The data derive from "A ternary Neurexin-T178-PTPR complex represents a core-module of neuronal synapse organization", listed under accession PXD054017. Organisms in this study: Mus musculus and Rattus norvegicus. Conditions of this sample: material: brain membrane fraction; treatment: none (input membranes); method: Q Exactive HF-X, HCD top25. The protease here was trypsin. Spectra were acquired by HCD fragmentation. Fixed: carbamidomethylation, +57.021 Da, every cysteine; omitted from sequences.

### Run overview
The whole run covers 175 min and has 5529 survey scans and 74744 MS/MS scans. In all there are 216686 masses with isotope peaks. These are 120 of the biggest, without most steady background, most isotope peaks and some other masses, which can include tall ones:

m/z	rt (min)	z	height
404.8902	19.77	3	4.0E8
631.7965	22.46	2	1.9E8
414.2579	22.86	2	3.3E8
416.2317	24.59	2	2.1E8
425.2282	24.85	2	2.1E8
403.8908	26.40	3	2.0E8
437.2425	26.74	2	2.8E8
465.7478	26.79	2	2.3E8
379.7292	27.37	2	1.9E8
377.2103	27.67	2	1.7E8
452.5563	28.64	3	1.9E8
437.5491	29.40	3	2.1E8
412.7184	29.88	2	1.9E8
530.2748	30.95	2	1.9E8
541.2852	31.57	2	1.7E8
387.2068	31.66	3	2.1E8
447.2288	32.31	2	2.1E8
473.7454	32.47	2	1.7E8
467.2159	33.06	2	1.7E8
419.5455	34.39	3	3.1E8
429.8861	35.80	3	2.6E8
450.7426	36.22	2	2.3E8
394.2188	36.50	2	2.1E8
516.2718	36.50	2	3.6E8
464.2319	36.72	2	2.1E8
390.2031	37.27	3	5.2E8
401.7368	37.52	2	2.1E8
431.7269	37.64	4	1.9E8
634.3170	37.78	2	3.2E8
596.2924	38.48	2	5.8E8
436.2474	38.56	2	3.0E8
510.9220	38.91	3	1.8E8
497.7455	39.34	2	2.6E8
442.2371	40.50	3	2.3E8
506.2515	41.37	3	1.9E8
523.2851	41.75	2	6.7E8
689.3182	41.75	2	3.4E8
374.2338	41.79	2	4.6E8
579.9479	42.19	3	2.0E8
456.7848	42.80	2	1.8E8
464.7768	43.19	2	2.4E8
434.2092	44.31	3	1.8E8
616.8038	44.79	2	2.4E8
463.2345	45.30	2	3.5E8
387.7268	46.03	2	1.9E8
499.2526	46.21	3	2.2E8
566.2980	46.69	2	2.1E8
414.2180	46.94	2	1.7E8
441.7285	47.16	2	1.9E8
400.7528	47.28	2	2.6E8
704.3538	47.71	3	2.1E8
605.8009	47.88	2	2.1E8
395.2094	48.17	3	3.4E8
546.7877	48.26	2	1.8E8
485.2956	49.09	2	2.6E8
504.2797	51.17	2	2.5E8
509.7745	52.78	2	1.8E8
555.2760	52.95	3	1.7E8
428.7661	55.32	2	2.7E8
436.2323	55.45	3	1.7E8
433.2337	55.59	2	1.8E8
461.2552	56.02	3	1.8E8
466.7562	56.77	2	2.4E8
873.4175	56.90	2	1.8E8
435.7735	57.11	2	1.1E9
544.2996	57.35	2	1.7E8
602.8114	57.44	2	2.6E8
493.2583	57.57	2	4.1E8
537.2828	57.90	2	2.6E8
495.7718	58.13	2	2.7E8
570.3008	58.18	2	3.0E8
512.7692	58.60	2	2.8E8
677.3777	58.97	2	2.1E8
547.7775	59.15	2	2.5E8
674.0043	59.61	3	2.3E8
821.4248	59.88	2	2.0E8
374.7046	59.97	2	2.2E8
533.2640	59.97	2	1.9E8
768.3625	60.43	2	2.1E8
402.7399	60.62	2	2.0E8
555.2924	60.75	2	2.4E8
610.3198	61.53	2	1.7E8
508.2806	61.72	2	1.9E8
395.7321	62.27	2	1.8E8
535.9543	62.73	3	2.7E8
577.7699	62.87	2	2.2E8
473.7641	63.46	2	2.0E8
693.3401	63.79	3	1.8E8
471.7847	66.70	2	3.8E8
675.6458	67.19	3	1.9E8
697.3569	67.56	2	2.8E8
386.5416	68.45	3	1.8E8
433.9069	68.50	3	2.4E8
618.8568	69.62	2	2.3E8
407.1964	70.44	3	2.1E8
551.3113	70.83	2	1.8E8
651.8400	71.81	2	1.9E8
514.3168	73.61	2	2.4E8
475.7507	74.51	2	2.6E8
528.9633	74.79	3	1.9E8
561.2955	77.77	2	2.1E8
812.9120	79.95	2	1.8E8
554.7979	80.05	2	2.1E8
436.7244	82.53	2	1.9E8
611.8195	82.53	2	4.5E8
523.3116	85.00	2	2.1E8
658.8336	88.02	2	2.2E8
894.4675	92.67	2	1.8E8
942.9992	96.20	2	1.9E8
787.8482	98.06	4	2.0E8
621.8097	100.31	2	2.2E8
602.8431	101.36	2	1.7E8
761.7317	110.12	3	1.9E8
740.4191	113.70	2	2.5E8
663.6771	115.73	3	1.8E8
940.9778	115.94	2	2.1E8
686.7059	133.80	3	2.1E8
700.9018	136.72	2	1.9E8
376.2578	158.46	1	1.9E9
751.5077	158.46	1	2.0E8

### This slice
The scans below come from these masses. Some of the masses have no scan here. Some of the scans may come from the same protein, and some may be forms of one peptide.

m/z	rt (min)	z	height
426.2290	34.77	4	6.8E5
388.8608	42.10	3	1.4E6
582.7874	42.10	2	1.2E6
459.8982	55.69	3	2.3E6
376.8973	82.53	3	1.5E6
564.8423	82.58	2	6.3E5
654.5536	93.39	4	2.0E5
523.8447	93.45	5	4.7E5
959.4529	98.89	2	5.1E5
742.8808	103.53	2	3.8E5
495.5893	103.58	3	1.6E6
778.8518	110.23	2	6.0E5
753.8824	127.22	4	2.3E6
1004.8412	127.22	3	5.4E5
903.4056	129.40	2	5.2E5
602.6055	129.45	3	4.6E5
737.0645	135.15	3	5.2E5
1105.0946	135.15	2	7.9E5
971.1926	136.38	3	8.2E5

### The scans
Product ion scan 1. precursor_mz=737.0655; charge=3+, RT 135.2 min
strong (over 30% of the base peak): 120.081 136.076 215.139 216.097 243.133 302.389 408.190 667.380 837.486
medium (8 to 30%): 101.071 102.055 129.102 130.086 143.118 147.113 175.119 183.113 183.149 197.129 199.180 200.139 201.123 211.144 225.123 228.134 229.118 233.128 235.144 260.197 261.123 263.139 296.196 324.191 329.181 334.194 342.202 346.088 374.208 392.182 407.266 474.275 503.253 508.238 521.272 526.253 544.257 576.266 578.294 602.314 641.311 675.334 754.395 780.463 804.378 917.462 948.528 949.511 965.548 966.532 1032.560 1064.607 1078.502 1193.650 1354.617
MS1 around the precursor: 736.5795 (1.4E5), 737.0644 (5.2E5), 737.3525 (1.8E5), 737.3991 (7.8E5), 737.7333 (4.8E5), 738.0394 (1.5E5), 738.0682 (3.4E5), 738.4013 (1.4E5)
Peak labels: 101.071 -> imm(Q) | 102.055 -> a1 | 120.081 -> imm(F) | 129.102 -> y1-H2O | 130.086 -> y1-NH3 | 136.076 -> imm(Y) | 147.113 -> y1 | 183.149 -> internal PI-CO | 200.139 -> internal VQ-CO | 201.123 -> internal VE-CO | 211.144 -> internal PI | 215.139 -> a2 | 225.123 -> b2-H2O | 228.134 -> internal VQ | 229.118 -> internal VE | 233.128 -> internal PY-CO | 235.144 -> internal YV-CO | 243.133 -> b2 | 260.197 -> y2 | 261.123 -> internal PY | 263.139 -> internal YV | 324.191 -> b3-H2O | 334.194 -> y5^2+ | 342.202 -> b3 | 374.208 -> internal PIY | 392.182 -> internal YVE | 407.266 -> y3 | 408.190 -> internal PYF | 521.272 -> internal LPYF | 526.253 -> b5-H2O | 544.257 -> b5 | 602.314 -> internal PIYVE | 641.311 -> b6 | 667.380 -> y5 | 754.395 -> b7 | 780.463 -> y6 | 837.486 -> y7 | 917.462 -> b8 | 948.528 -> y8-NH3 | 965.548 -> y8 | 1064.607 -> y9 | 1193.650 -> y10
Hits: {"EIVSDPIYVEVQGLPYFIK": "99%"}

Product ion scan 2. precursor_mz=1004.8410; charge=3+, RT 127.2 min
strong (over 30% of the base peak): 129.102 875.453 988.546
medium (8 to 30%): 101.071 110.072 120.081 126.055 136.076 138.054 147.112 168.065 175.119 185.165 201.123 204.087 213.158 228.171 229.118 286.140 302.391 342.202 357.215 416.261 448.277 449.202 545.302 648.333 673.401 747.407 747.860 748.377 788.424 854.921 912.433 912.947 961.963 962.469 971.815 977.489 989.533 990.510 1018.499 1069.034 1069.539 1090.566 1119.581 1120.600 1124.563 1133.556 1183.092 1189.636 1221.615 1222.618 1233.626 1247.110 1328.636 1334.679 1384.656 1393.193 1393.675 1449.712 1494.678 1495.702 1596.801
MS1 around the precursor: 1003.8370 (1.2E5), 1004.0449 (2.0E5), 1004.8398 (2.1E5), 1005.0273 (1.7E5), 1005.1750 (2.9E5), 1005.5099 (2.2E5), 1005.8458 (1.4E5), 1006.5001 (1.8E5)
Peak labels: 101.071 -> imm(Q) | 136.076 -> imm(Y) | 175.119 -> y1 | 185.165 -> internal IV-CO | 201.123 -> internal LS | 213.158 -> internal IV | 228.171 -> b2 | 229.118 -> internal VE | 357.215 -> b3 | 416.261 -> y3 | 545.302 -> y4 | 648.333 -> b5 | 673.401 -> y5 | 747.407 -> b6 | 747.860 -> y12^2+ | 788.424 -> y6 | 854.921 -> y14^2+ | 875.453 -> y7 | 912.433 -> y15^2+ | 912.947 -> y15^2+ isotope | 961.963 -> y16^2+ | 962.469 -> y16^2+ isotope | 971.815 -> y24^3+ | 977.489 -> b8 | 988.546 -> y8 | 989.533 -> y8 isotope | 1018.499 -> y17^2+ | 1069.034 -> y18^2+ | 1069.539 -> b18^2+ | 1090.566 -> b9 | 1119.581 -> y9 | 1120.600 -> y9 isotope | 1124.563 -> y19-H2O^2+ | 1133.556 -> y19^2+ | 1183.092 -> y20^2+ | 1189.636 -> b10 | 1233.626 -> y10 | 1247.110 -> y21^2+ | 1328.636 -> y22^2+ | 1334.679 -> y11 | 1384.656 -> y23-NH3^2+ | 1393.193 -> y23^2+ | 1393.675 -> y23^2+ isotope | 1494.678 -> y12 | 1495.702 -> y12 isotope
Hits: {"VKEYQVETIVDTLCTNMLSDKEQLR": "99%"}

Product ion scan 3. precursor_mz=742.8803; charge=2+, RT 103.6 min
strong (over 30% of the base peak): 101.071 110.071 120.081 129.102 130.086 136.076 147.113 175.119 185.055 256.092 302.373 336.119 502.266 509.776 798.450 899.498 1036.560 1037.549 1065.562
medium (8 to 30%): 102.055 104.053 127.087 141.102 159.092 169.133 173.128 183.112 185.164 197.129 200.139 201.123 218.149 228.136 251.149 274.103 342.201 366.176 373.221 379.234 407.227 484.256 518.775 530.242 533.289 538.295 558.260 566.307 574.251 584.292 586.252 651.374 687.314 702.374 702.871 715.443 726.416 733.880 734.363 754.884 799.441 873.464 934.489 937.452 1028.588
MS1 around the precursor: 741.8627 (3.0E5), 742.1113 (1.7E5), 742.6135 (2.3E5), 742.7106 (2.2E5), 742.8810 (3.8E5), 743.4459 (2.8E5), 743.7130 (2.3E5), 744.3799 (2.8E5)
Peak labels: 110.071 -> imm(H) | 120.081 -> imm(F) | 136.076 -> imm(Y) | 175.119 -> y1 | 251.149 -> internal LH | 336.119 -> b3 | 366.176 -> internal DLH | 509.776 -> y8-H2O^2+ | 518.775 -> y8^2+ | 538.295 -> y4 | 558.260 -> a5 | 566.307 -> y9-H2O^2+ | 586.252 -> b5 | 651.374 -> y5 | 687.314 -> b6 | 733.880 -> precursor-H2O^2+ | 734.363 -> precursor-NH3^2+ | 798.450 -> y6 | 799.441 -> y6 isotope | 899.498 -> y7 | 1036.560 -> y8 | 1037.549 -> y8 isotope
Hits: {"YGDLHTFLLYSR": "99%"}

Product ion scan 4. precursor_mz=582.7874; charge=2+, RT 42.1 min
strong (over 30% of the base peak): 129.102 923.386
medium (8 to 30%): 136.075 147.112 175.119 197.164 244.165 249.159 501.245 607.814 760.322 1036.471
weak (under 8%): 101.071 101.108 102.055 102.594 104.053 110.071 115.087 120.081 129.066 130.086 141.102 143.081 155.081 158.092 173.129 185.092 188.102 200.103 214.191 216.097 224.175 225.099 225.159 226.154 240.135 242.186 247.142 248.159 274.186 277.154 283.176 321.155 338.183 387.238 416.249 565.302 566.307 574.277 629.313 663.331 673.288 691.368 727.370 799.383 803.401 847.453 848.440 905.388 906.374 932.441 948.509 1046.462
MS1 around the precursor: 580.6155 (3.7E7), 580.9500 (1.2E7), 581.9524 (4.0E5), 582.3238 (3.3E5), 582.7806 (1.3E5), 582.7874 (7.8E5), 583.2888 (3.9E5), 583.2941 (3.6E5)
Peak labels: 101.108 -> a1 | 136.075 -> imm(Y) | 158.092 -> y1-NH3 | 175.119 -> y1 | 214.191 -> a2 | 224.175 -> b2-H2O | 225.159 -> b2-NH3 | 242.186 -> b2 | 249.159 -> internal IY-CO | 277.154 -> internal IY | 321.155 -> y2-NH3 | 338.183 -> y2 | 387.238 -> b3-H2O | 501.245 -> y3 | 574.277 -> precursor-NH3^2+ | 673.288 -> y5 | 760.322 -> y6 | 923.386 -> y7 | 1036.471 -> y8
Hits: {"KIYSGDYYR": "99%"}

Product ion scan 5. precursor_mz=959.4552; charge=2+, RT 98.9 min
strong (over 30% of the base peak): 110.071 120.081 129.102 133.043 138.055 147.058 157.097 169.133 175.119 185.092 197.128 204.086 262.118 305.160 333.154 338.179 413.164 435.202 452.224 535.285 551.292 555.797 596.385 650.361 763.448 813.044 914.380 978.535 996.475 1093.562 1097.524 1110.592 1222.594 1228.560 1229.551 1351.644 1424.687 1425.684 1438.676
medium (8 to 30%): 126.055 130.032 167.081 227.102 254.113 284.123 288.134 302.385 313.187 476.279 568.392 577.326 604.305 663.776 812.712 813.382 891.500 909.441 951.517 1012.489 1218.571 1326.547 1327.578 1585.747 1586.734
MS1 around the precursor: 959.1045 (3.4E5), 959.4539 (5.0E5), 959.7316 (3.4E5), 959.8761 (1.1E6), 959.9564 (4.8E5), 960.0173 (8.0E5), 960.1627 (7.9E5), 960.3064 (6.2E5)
Peak labels: 120.081 -> imm(F) | 175.119 -> y1 | 262.118 -> b3 | 305.160 -> a4 | 333.154 -> b4 | 338.179 -> y2 | 435.202 -> y3-NH3 | 452.224 -> y3 | 551.292 -> y4 | 650.361 -> y5 | 763.448 -> y6 | 891.500 -> y7 | 978.535 -> y8 | 1093.562 -> y9 | 1222.594 -> y10 | 1351.644 -> y11 | 1438.676 -> y12 | 1585.747 -> y13 | 1586.734 -> y13 isotope
Hits: {"FGGAFSEEDSQLVVNYR": "99%"}
Probable second peptide in the scan: AIQAGYSQDDECIPVMTSSNMTSTIR, 3+, precursor 959.10. Ions: 313.187 -> b3 | 476.279 -> y4 | 577.326 -> y5 | 604.305 -> b6 | 909.441 -> y8 | 996.475 -> y9 | 1097.524 -> y10 | 1228.560 -> y11 | 1424.687 -> y13

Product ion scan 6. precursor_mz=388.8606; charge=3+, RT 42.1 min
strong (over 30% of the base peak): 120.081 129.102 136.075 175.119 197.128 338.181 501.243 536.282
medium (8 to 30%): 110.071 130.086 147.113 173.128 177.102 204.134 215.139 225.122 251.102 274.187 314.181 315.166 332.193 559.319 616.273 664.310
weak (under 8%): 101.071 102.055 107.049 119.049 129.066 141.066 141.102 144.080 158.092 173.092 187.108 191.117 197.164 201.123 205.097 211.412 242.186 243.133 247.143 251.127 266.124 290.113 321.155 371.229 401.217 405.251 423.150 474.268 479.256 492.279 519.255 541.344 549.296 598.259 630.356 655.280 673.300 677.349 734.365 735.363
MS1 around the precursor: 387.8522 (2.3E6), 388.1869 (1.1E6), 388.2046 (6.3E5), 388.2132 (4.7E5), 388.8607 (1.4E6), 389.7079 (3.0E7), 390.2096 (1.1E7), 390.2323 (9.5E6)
Same neutral mass as scan 4, at another charge and at about the same time. The peaks in common include that scan's b2, y1, y2, y3 and y5.
Peak labels: 136.075 -> imm(Y) | 158.092 -> y1-NH3 | 175.119 -> y1 | 242.186 -> b2 | 251.127 -> y3^2+ | 321.155 -> y2-NH3 | 338.181 -> y2 | 405.251 -> b3 | 423.150 -> internal YSGD | 474.268 -> b4-H2O | 492.279 -> b4 | 501.243 -> y3 | 549.296 -> b5 | 598.259 -> y4-H2O | 616.273 -> y4 | 655.280 -> y5-H2O | 673.300 -> y5
Hits: {"KIYSGDYYR": "99%"}

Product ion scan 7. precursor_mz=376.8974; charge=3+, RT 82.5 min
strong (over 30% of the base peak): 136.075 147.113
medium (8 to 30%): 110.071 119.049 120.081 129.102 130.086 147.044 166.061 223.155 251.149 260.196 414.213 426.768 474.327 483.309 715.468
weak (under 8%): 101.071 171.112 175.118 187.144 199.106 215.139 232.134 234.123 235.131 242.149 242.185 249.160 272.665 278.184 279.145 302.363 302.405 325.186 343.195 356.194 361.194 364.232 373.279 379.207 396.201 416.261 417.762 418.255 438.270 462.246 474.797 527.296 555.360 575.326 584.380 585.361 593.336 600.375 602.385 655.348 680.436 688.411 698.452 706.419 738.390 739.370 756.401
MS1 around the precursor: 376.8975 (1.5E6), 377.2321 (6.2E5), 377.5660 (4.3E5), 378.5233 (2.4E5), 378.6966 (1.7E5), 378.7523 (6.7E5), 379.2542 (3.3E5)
Peak labels: 101.071 -> imm(Q) | 110.071 -> imm(H) | 129.102 -> y1-H2O | 130.086 -> y1-NH3 | 136.075 -> imm(Y) | 147.113 -> y1 | 187.144 -> y3^2+ | 215.139 -> internal TL | 223.155 -> internal IH-CO | 242.149 -> internal LQ | 242.185 -> y2-H2O | 249.160 -> a2 | 251.149 -> internal IH | 260.196 -> y2 | 325.186 -> internal LQT-H2O | 343.195 -> internal LQT | 364.232 -> internal IHL | 373.279 -> y3 | 379.207 -> internal HLQ | 396.201 -> b3-H2O | 414.213 -> b3 | 417.762 -> y7-H2O^2+ | 418.255 -> y7-NH3^2+ | 426.768 -> y7^2+ | 474.327 -> y4 | 474.797 -> y8-NH3^2+ | 483.309 -> y8^2+ | 527.296 -> b4 | 584.380 -> y5-H2O | 585.361 -> y5-NH3 | 602.385 -> y5 | 655.348 -> b5 | 715.468 -> y6 | 738.390 -> b6-H2O | 739.370 -> b6-NH3 | 756.401 -> b6
Hits: {"YIHLQTLLK": "99%"}

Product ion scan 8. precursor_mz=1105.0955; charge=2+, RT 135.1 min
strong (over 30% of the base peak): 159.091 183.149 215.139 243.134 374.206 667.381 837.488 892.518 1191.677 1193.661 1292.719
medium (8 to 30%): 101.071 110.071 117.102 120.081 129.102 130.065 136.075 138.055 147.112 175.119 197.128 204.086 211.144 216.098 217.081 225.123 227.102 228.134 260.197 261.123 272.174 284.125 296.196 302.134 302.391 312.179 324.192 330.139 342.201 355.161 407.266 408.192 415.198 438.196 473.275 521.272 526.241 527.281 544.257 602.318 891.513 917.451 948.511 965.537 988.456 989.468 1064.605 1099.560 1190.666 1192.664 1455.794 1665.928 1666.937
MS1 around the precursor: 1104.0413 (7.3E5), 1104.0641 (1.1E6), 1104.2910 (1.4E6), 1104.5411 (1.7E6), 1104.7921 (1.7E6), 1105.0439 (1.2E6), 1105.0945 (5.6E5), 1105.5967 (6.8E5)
The same neutral mass as scan 1, in a different charge state and at about the same time. Shared peaks include scan 1's y1, y2, y3, y5, y7, y8, y9 and y10.
Peak labels: 101.071 -> imm(Q) | 120.081 -> imm(F) | 129.102 -> y1-H2O | 136.075 -> imm(Y) | 147.112 -> y1 | 183.149 -> internal PI-CO | 211.144 -> internal PI | 215.139 -> a2 | 225.123 -> b2-H2O | 228.134 -> internal VQ | 243.134 -> b2 | 260.197 -> y2 | 261.123 -> internal PY | 284.125 -> internal VSD-H2O | 302.134 -> internal VSD | 324.192 -> b3-H2O | 342.201 -> b3 | 374.206 -> internal PIY | 407.266 -> y3 | 408.192 -> internal PYF | 473.275 -> internal PIYV | 521.272 -> internal LPYF | 526.241 -> b5-H2O | 544.257 -> b5 | 602.318 -> internal PIYVE | 667.381 -> y5 | 837.488 -> y7 | 917.451 -> b8 | 948.511 -> y8-NH3 | 965.537 -> y8 | 1064.605 -> y9 | 1193.661 -> y10 | 1292.719 -> y11 | 1455.794 -> y12 | 1665.928 -> y14 | 1666.937 -> y14 isotope
Hits: {"EIVSDPIYVEVQGLPYFIK": "99%"}

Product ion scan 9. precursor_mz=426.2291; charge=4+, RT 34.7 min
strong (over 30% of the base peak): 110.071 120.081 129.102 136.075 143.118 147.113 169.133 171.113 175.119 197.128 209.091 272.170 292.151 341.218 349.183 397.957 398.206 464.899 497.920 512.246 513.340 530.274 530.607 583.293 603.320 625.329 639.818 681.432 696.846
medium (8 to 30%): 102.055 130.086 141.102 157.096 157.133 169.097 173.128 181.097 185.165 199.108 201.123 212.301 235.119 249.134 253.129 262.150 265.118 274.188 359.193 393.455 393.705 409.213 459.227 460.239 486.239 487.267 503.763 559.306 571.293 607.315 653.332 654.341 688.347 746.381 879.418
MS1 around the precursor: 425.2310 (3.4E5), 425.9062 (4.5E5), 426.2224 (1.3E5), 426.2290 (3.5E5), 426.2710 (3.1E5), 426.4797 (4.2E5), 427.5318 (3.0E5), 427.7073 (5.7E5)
Peak labels: 110.071 -> imm(H) | 120.081 -> imm(F) | 175.119 -> y1 | 262.150 -> y2 | 292.151 -> y5^2+ | 349.183 -> y3 | 397.957 -> y14^4+ | 398.206 -> y14^4+ isotope | 464.899 -> y12^3+ | 486.239 -> y4 | 497.920 -> y13^3+ | 530.274 -> y14^3+ | 530.607 -> y14^3+ isotope | 571.293 -> y10^2+ | 583.293 -> y5 | 639.818 -> y11^2+ | 696.846 -> y12^2+ | 746.381 -> y13^2+
Hits: {"LPVNHRPFSAPHSSR": "99%"}

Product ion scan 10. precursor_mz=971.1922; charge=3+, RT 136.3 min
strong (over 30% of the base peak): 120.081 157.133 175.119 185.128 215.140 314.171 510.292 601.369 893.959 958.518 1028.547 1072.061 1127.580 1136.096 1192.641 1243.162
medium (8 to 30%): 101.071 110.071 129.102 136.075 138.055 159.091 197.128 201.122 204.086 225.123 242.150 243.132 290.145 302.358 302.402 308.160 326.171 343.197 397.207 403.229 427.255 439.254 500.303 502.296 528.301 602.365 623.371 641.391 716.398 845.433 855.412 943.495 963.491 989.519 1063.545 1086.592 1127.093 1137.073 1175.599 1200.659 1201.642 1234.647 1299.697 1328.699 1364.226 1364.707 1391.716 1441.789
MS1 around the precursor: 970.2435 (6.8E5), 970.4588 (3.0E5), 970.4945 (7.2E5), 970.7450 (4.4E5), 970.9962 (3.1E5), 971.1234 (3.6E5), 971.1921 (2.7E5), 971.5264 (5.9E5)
Peak labels: 101.071 -> imm(Q) | 157.133 -> a2 | 175.119 -> y1 | 185.128 -> b2 | 197.128 -> internal LT-H2O | 201.122 -> internal SL | 215.140 -> internal LT | 225.123 -> internal IE-H2O | 242.150 -> internal LQ | 243.132 -> internal IE | 290.145 -> y2 | 314.171 -> b3 | 343.197 -> internal TLQ | 403.229 -> y3 | 427.255 -> b4 | 500.303 -> a5 | 502.296 -> y4 | 510.292 -> b5-H2O | 528.301 -> b5 | 601.369 -> y5 | 602.365 -> y5 isotope | 623.371 -> b6-H2O | 641.391 -> b6 | 716.398 -> y6 | 845.433 -> y7 | 893.959 -> y15^2+ | 943.495 -> y16^2+ | 958.518 -> y8 | 963.491 -> y17-NH3^2+ | 1028.547 -> y18^2+ | 1063.545 -> y19-NH3^2+ | 1072.061 -> y19^2+ | 1127.093 -> y20-H2O^2+ | 1127.580 -> y20-NH3^2+ | 1136.096 -> y20^2+ | 1192.641 -> y21^2+ | 1200.659 -> y10 | 1234.647 -> y22-NH3^2+ | 1243.162 -> y22^2+ | 1299.697 -> y23^2+ | 1328.699 -> y11 | 1364.226 -> y24^2+ | 1364.707 -> y24^2+ isotope | 1441.789 -> y12
Hits: {"AIELTLQSLGVSEELQNKLEDVVIDR": "99%"}

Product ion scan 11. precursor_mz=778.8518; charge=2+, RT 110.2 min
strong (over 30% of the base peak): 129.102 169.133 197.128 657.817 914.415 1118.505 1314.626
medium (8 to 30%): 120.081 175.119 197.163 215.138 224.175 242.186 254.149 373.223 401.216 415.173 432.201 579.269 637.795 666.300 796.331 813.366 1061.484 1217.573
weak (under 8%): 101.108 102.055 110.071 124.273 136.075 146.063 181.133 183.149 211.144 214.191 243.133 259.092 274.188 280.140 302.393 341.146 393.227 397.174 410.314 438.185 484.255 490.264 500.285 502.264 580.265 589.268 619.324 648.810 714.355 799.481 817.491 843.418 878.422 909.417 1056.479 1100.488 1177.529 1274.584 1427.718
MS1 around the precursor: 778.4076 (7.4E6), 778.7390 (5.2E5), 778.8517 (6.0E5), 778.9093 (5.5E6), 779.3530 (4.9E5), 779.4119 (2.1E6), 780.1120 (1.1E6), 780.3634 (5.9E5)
Peak labels: 101.108 -> imm(K) | 102.055 -> a1 | 120.081 -> imm(F) | 129.102 -> y1-H2O | 215.138 -> a2 | 243.133 -> b2 | 438.185 -> y3 | 580.265 -> y5 | 796.331 -> y7 | 909.417 -> y8 | 1056.479 -> y9
Hits: {"EIEEFLSEAACMK": "90%"}
Probable second peptide in the scan: KLPVGFTFSFPCR, 2+, precursor 778.41. Ions: 175.119 -> y1 | 242.186 -> b2 | 432.201 -> y3 | 579.269 -> y4 | 666.300 -> y5 | 813.366 -> y6 | 914.415 -> y7 | 1061.484 -> y8 | 1118.505 -> y9 | 1217.573 -> y10 | 1314.626 -> y11 | 1427.718 -> y12

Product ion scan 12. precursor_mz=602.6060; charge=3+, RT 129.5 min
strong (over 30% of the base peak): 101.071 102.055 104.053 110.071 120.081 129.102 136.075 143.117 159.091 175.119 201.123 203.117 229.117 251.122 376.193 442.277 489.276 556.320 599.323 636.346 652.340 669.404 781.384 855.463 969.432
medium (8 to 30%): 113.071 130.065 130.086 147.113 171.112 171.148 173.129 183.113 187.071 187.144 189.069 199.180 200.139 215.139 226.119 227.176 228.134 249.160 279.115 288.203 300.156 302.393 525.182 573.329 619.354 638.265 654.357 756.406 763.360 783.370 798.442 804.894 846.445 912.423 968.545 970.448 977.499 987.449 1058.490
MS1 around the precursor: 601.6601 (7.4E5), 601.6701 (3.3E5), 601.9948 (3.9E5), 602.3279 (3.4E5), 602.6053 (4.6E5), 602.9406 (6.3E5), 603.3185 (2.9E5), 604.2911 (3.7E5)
Peak labels: 101.071 -> imm(Q) | 102.055 -> imm(E) | 104.053 -> imm(M) | 120.081 -> imm(F) | 136.075 -> imm(Y) | 175.119 -> y1 | 251.122 -> a2 | 279.115 -> b2 | 300.156 -> internal DIA | 376.193 -> y3 | 489.276 -> y4 | 525.182 -> b4 | 638.265 -> b5 | 652.340 -> y5 | 781.384 -> y6 | 912.423 -> y7
Hits: {"FMMDIAQGMEYLSNR": "99%"}

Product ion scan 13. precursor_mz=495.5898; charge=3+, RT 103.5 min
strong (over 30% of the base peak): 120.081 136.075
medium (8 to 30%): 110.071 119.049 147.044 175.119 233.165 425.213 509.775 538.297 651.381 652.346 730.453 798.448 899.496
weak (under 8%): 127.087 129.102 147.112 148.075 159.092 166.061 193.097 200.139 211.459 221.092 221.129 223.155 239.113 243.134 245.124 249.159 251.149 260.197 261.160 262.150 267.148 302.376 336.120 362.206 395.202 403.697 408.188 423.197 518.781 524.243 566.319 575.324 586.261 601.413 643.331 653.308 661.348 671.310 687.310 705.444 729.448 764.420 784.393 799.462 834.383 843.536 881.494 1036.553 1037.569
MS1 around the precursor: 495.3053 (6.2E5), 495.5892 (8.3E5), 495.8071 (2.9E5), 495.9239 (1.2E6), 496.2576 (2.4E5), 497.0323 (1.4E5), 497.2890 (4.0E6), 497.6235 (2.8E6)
Same neutral mass as scan 3, at another charge and at about the same time. Recurring here: that scan's b6, y1, y4, y5, y6, y7, y8 and y8^2+.
Peak labels: 110.071 -> imm(H) | 120.081 -> imm(F) | 136.075 -> imm(Y) | 175.119 -> y1 | 193.097 -> a2 | 221.092 -> b2 | 223.155 -> internal LH-CO | 233.165 -> internal FL-CO | 239.113 -> internal HT | 245.124 -> y2-NH3 | 251.149 -> internal LH | 261.160 -> internal FL | 262.150 -> y2 | 336.120 -> b3 | 362.206 -> internal TFL | 408.188 -> y3-NH3 | 423.197 -> internal GDLH | 425.213 -> y3 | 509.775 -> y8-H2O^2+ | 518.781 -> y8^2+ | 538.297 -> y4 | 566.319 -> y9-H2O^2+ | 575.324 -> y9^2+ | 586.261 -> b5 | 651.381 -> y5 | 652.346 -> y11-H2O^2+ | 661.348 -> y11^2+ | 687.310 -> b6 | 798.448 -> y6 | 799.462 -> y6 isotope | 834.383 -> b7 | 881.494 -> y7-H2O | 899.496 -> y7 | 1036.553 -> y8 | 1037.569 -> y8 isotope
Hits: {"YGDLHTFLLYSR": "99%"}

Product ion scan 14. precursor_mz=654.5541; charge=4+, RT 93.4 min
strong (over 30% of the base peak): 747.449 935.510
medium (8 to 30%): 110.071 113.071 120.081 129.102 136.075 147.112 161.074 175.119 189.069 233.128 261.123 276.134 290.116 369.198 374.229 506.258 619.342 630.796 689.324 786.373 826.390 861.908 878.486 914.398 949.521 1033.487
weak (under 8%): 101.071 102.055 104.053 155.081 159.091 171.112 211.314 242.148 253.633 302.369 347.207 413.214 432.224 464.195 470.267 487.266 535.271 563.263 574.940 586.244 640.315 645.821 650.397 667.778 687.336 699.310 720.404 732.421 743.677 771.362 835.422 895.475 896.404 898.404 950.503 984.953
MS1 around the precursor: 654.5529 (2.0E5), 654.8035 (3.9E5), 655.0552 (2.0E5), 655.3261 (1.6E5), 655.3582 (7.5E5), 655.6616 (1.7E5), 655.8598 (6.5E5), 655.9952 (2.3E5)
Peak labels: 101.071 -> imm(Q) | 102.055 -> imm(E) | 104.053 -> imm(M) | 110.071 -> imm(H) | 136.075 -> imm(Y) | 161.074 -> a2 | 175.119 -> y1 | 189.069 -> b2 | 253.633 -> y4^2+ | 290.116 -> b3 | 369.198 -> y3 | 506.258 -> y4 | 619.342 -> y5 | 689.324 -> y17^3+ | 732.421 -> y6 | 743.677 -> y18^3+ | 895.475 -> y7 | 898.404 -> y14-NH3^2+ | 914.398 -> b9-NH3 | 984.953 -> y16^2+ | 1033.487 -> y17^2+
Hits: {"GMTPYPGVQNHEMYDYLLHGHR": "99%"}
Probable second peptide in the scan: AGFVGMPPPALPR, 2+, precursor 655.36. Ions: 276.134 -> b3 | 432.224 -> b5 | 563.263 -> b6 | 650.397 -> y6 | 747.449 -> y7 | 878.486 -> y8 | 935.510 -> y9

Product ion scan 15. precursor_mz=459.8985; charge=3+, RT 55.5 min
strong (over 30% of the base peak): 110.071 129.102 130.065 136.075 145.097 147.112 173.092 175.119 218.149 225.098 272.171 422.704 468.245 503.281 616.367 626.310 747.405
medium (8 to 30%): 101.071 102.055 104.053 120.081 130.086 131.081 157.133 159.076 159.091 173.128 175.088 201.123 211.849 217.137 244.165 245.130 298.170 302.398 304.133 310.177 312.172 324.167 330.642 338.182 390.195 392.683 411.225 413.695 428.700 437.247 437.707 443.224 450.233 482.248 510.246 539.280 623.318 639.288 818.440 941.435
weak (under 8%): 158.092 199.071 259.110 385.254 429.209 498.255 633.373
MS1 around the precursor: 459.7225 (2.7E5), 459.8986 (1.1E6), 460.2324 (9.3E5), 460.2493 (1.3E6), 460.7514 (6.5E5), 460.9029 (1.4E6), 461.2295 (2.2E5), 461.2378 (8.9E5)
Peak labels: 102.055 -> imm(E) | 110.071 -> imm(H) | 129.102 -> y1-H2O | 130.086 -> y1-NH3 | 136.075 -> imm(Y) | 147.112 -> y1 | 159.091 -> imm(W) | 173.128 -> a2 | 201.123 -> b2 | 310.177 -> y2 | 312.172 -> b5^2+ | 324.167 -> internal SHV | 338.182 -> b3 | 411.225 -> y3 | 437.247 -> b4 | 450.233 -> y4-H2O | 468.245 -> y4 | 510.246 -> internal SHVW | 539.280 -> y5 | 623.318 -> b5 | 626.310 -> y6 | 941.435 -> y8
Hits: {"ISHVWESAGTYK": "99%"}

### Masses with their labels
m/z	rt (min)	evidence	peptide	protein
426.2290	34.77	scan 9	LPVNHRPFSAPHSSR	Mertk
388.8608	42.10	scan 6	KIYSGDYYR	Mertk (or a close relative)
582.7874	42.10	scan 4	KIYSGDYYR	Mertk (or a close relative)
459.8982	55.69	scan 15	ISHVWESAGTYK	Mertk
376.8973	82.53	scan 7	YIHLQTLLK	Mertk
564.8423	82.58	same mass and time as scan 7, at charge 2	YIHLQTLLK	Mertk
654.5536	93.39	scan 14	GMTPYPGVQNHEMYDYLLHGHR	Mertk
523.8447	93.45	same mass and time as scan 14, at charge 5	GMTPYPGVQNHEMYDYLLHGHR	Mertk
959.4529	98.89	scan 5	FGGAFSEEDSQLVVNYR	Mertk
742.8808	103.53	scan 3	YGDLHTFLLYSR	Mertk
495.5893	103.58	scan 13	YGDLHTFLLYSR	Mertk
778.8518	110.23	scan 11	EIEEFLSEAACMK	Mertk
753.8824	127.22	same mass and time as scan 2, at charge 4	VKEYQVETIVDTLCTNMLSDKEQLR	Cand1
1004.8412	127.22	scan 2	VKEYQVETIVDTLCTNMLSDKEQLR	Cand1
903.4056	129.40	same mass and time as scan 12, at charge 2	FMMDIAQGMEYLSNR	Mertk
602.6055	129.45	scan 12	FMMDIAQGMEYLSNR	Mertk
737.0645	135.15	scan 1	EIVSDPIYVEVQGLPYFIK	Mertk
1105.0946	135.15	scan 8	EIVSDPIYVEVQGLPYFIK	Mertk
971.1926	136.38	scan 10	AIELTLQSLGVSEELQNKLEDVVIDR	Mertk

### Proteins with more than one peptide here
- Scans 1, 3, 4, 5, 6, 7, 8, 9, 10, 11, 12, 13, 14 and 15: 11 peptides of Tyrosine-protein kinase Mer (Mertk, Q60805). These scans cover residues 42-56, 178-196, 417-428, 529-545, 554-579, 625-637, 671-682, 689-712, 742-750 and 792-813 of its 994 residues. 1 of the peptides could also come from a close relative.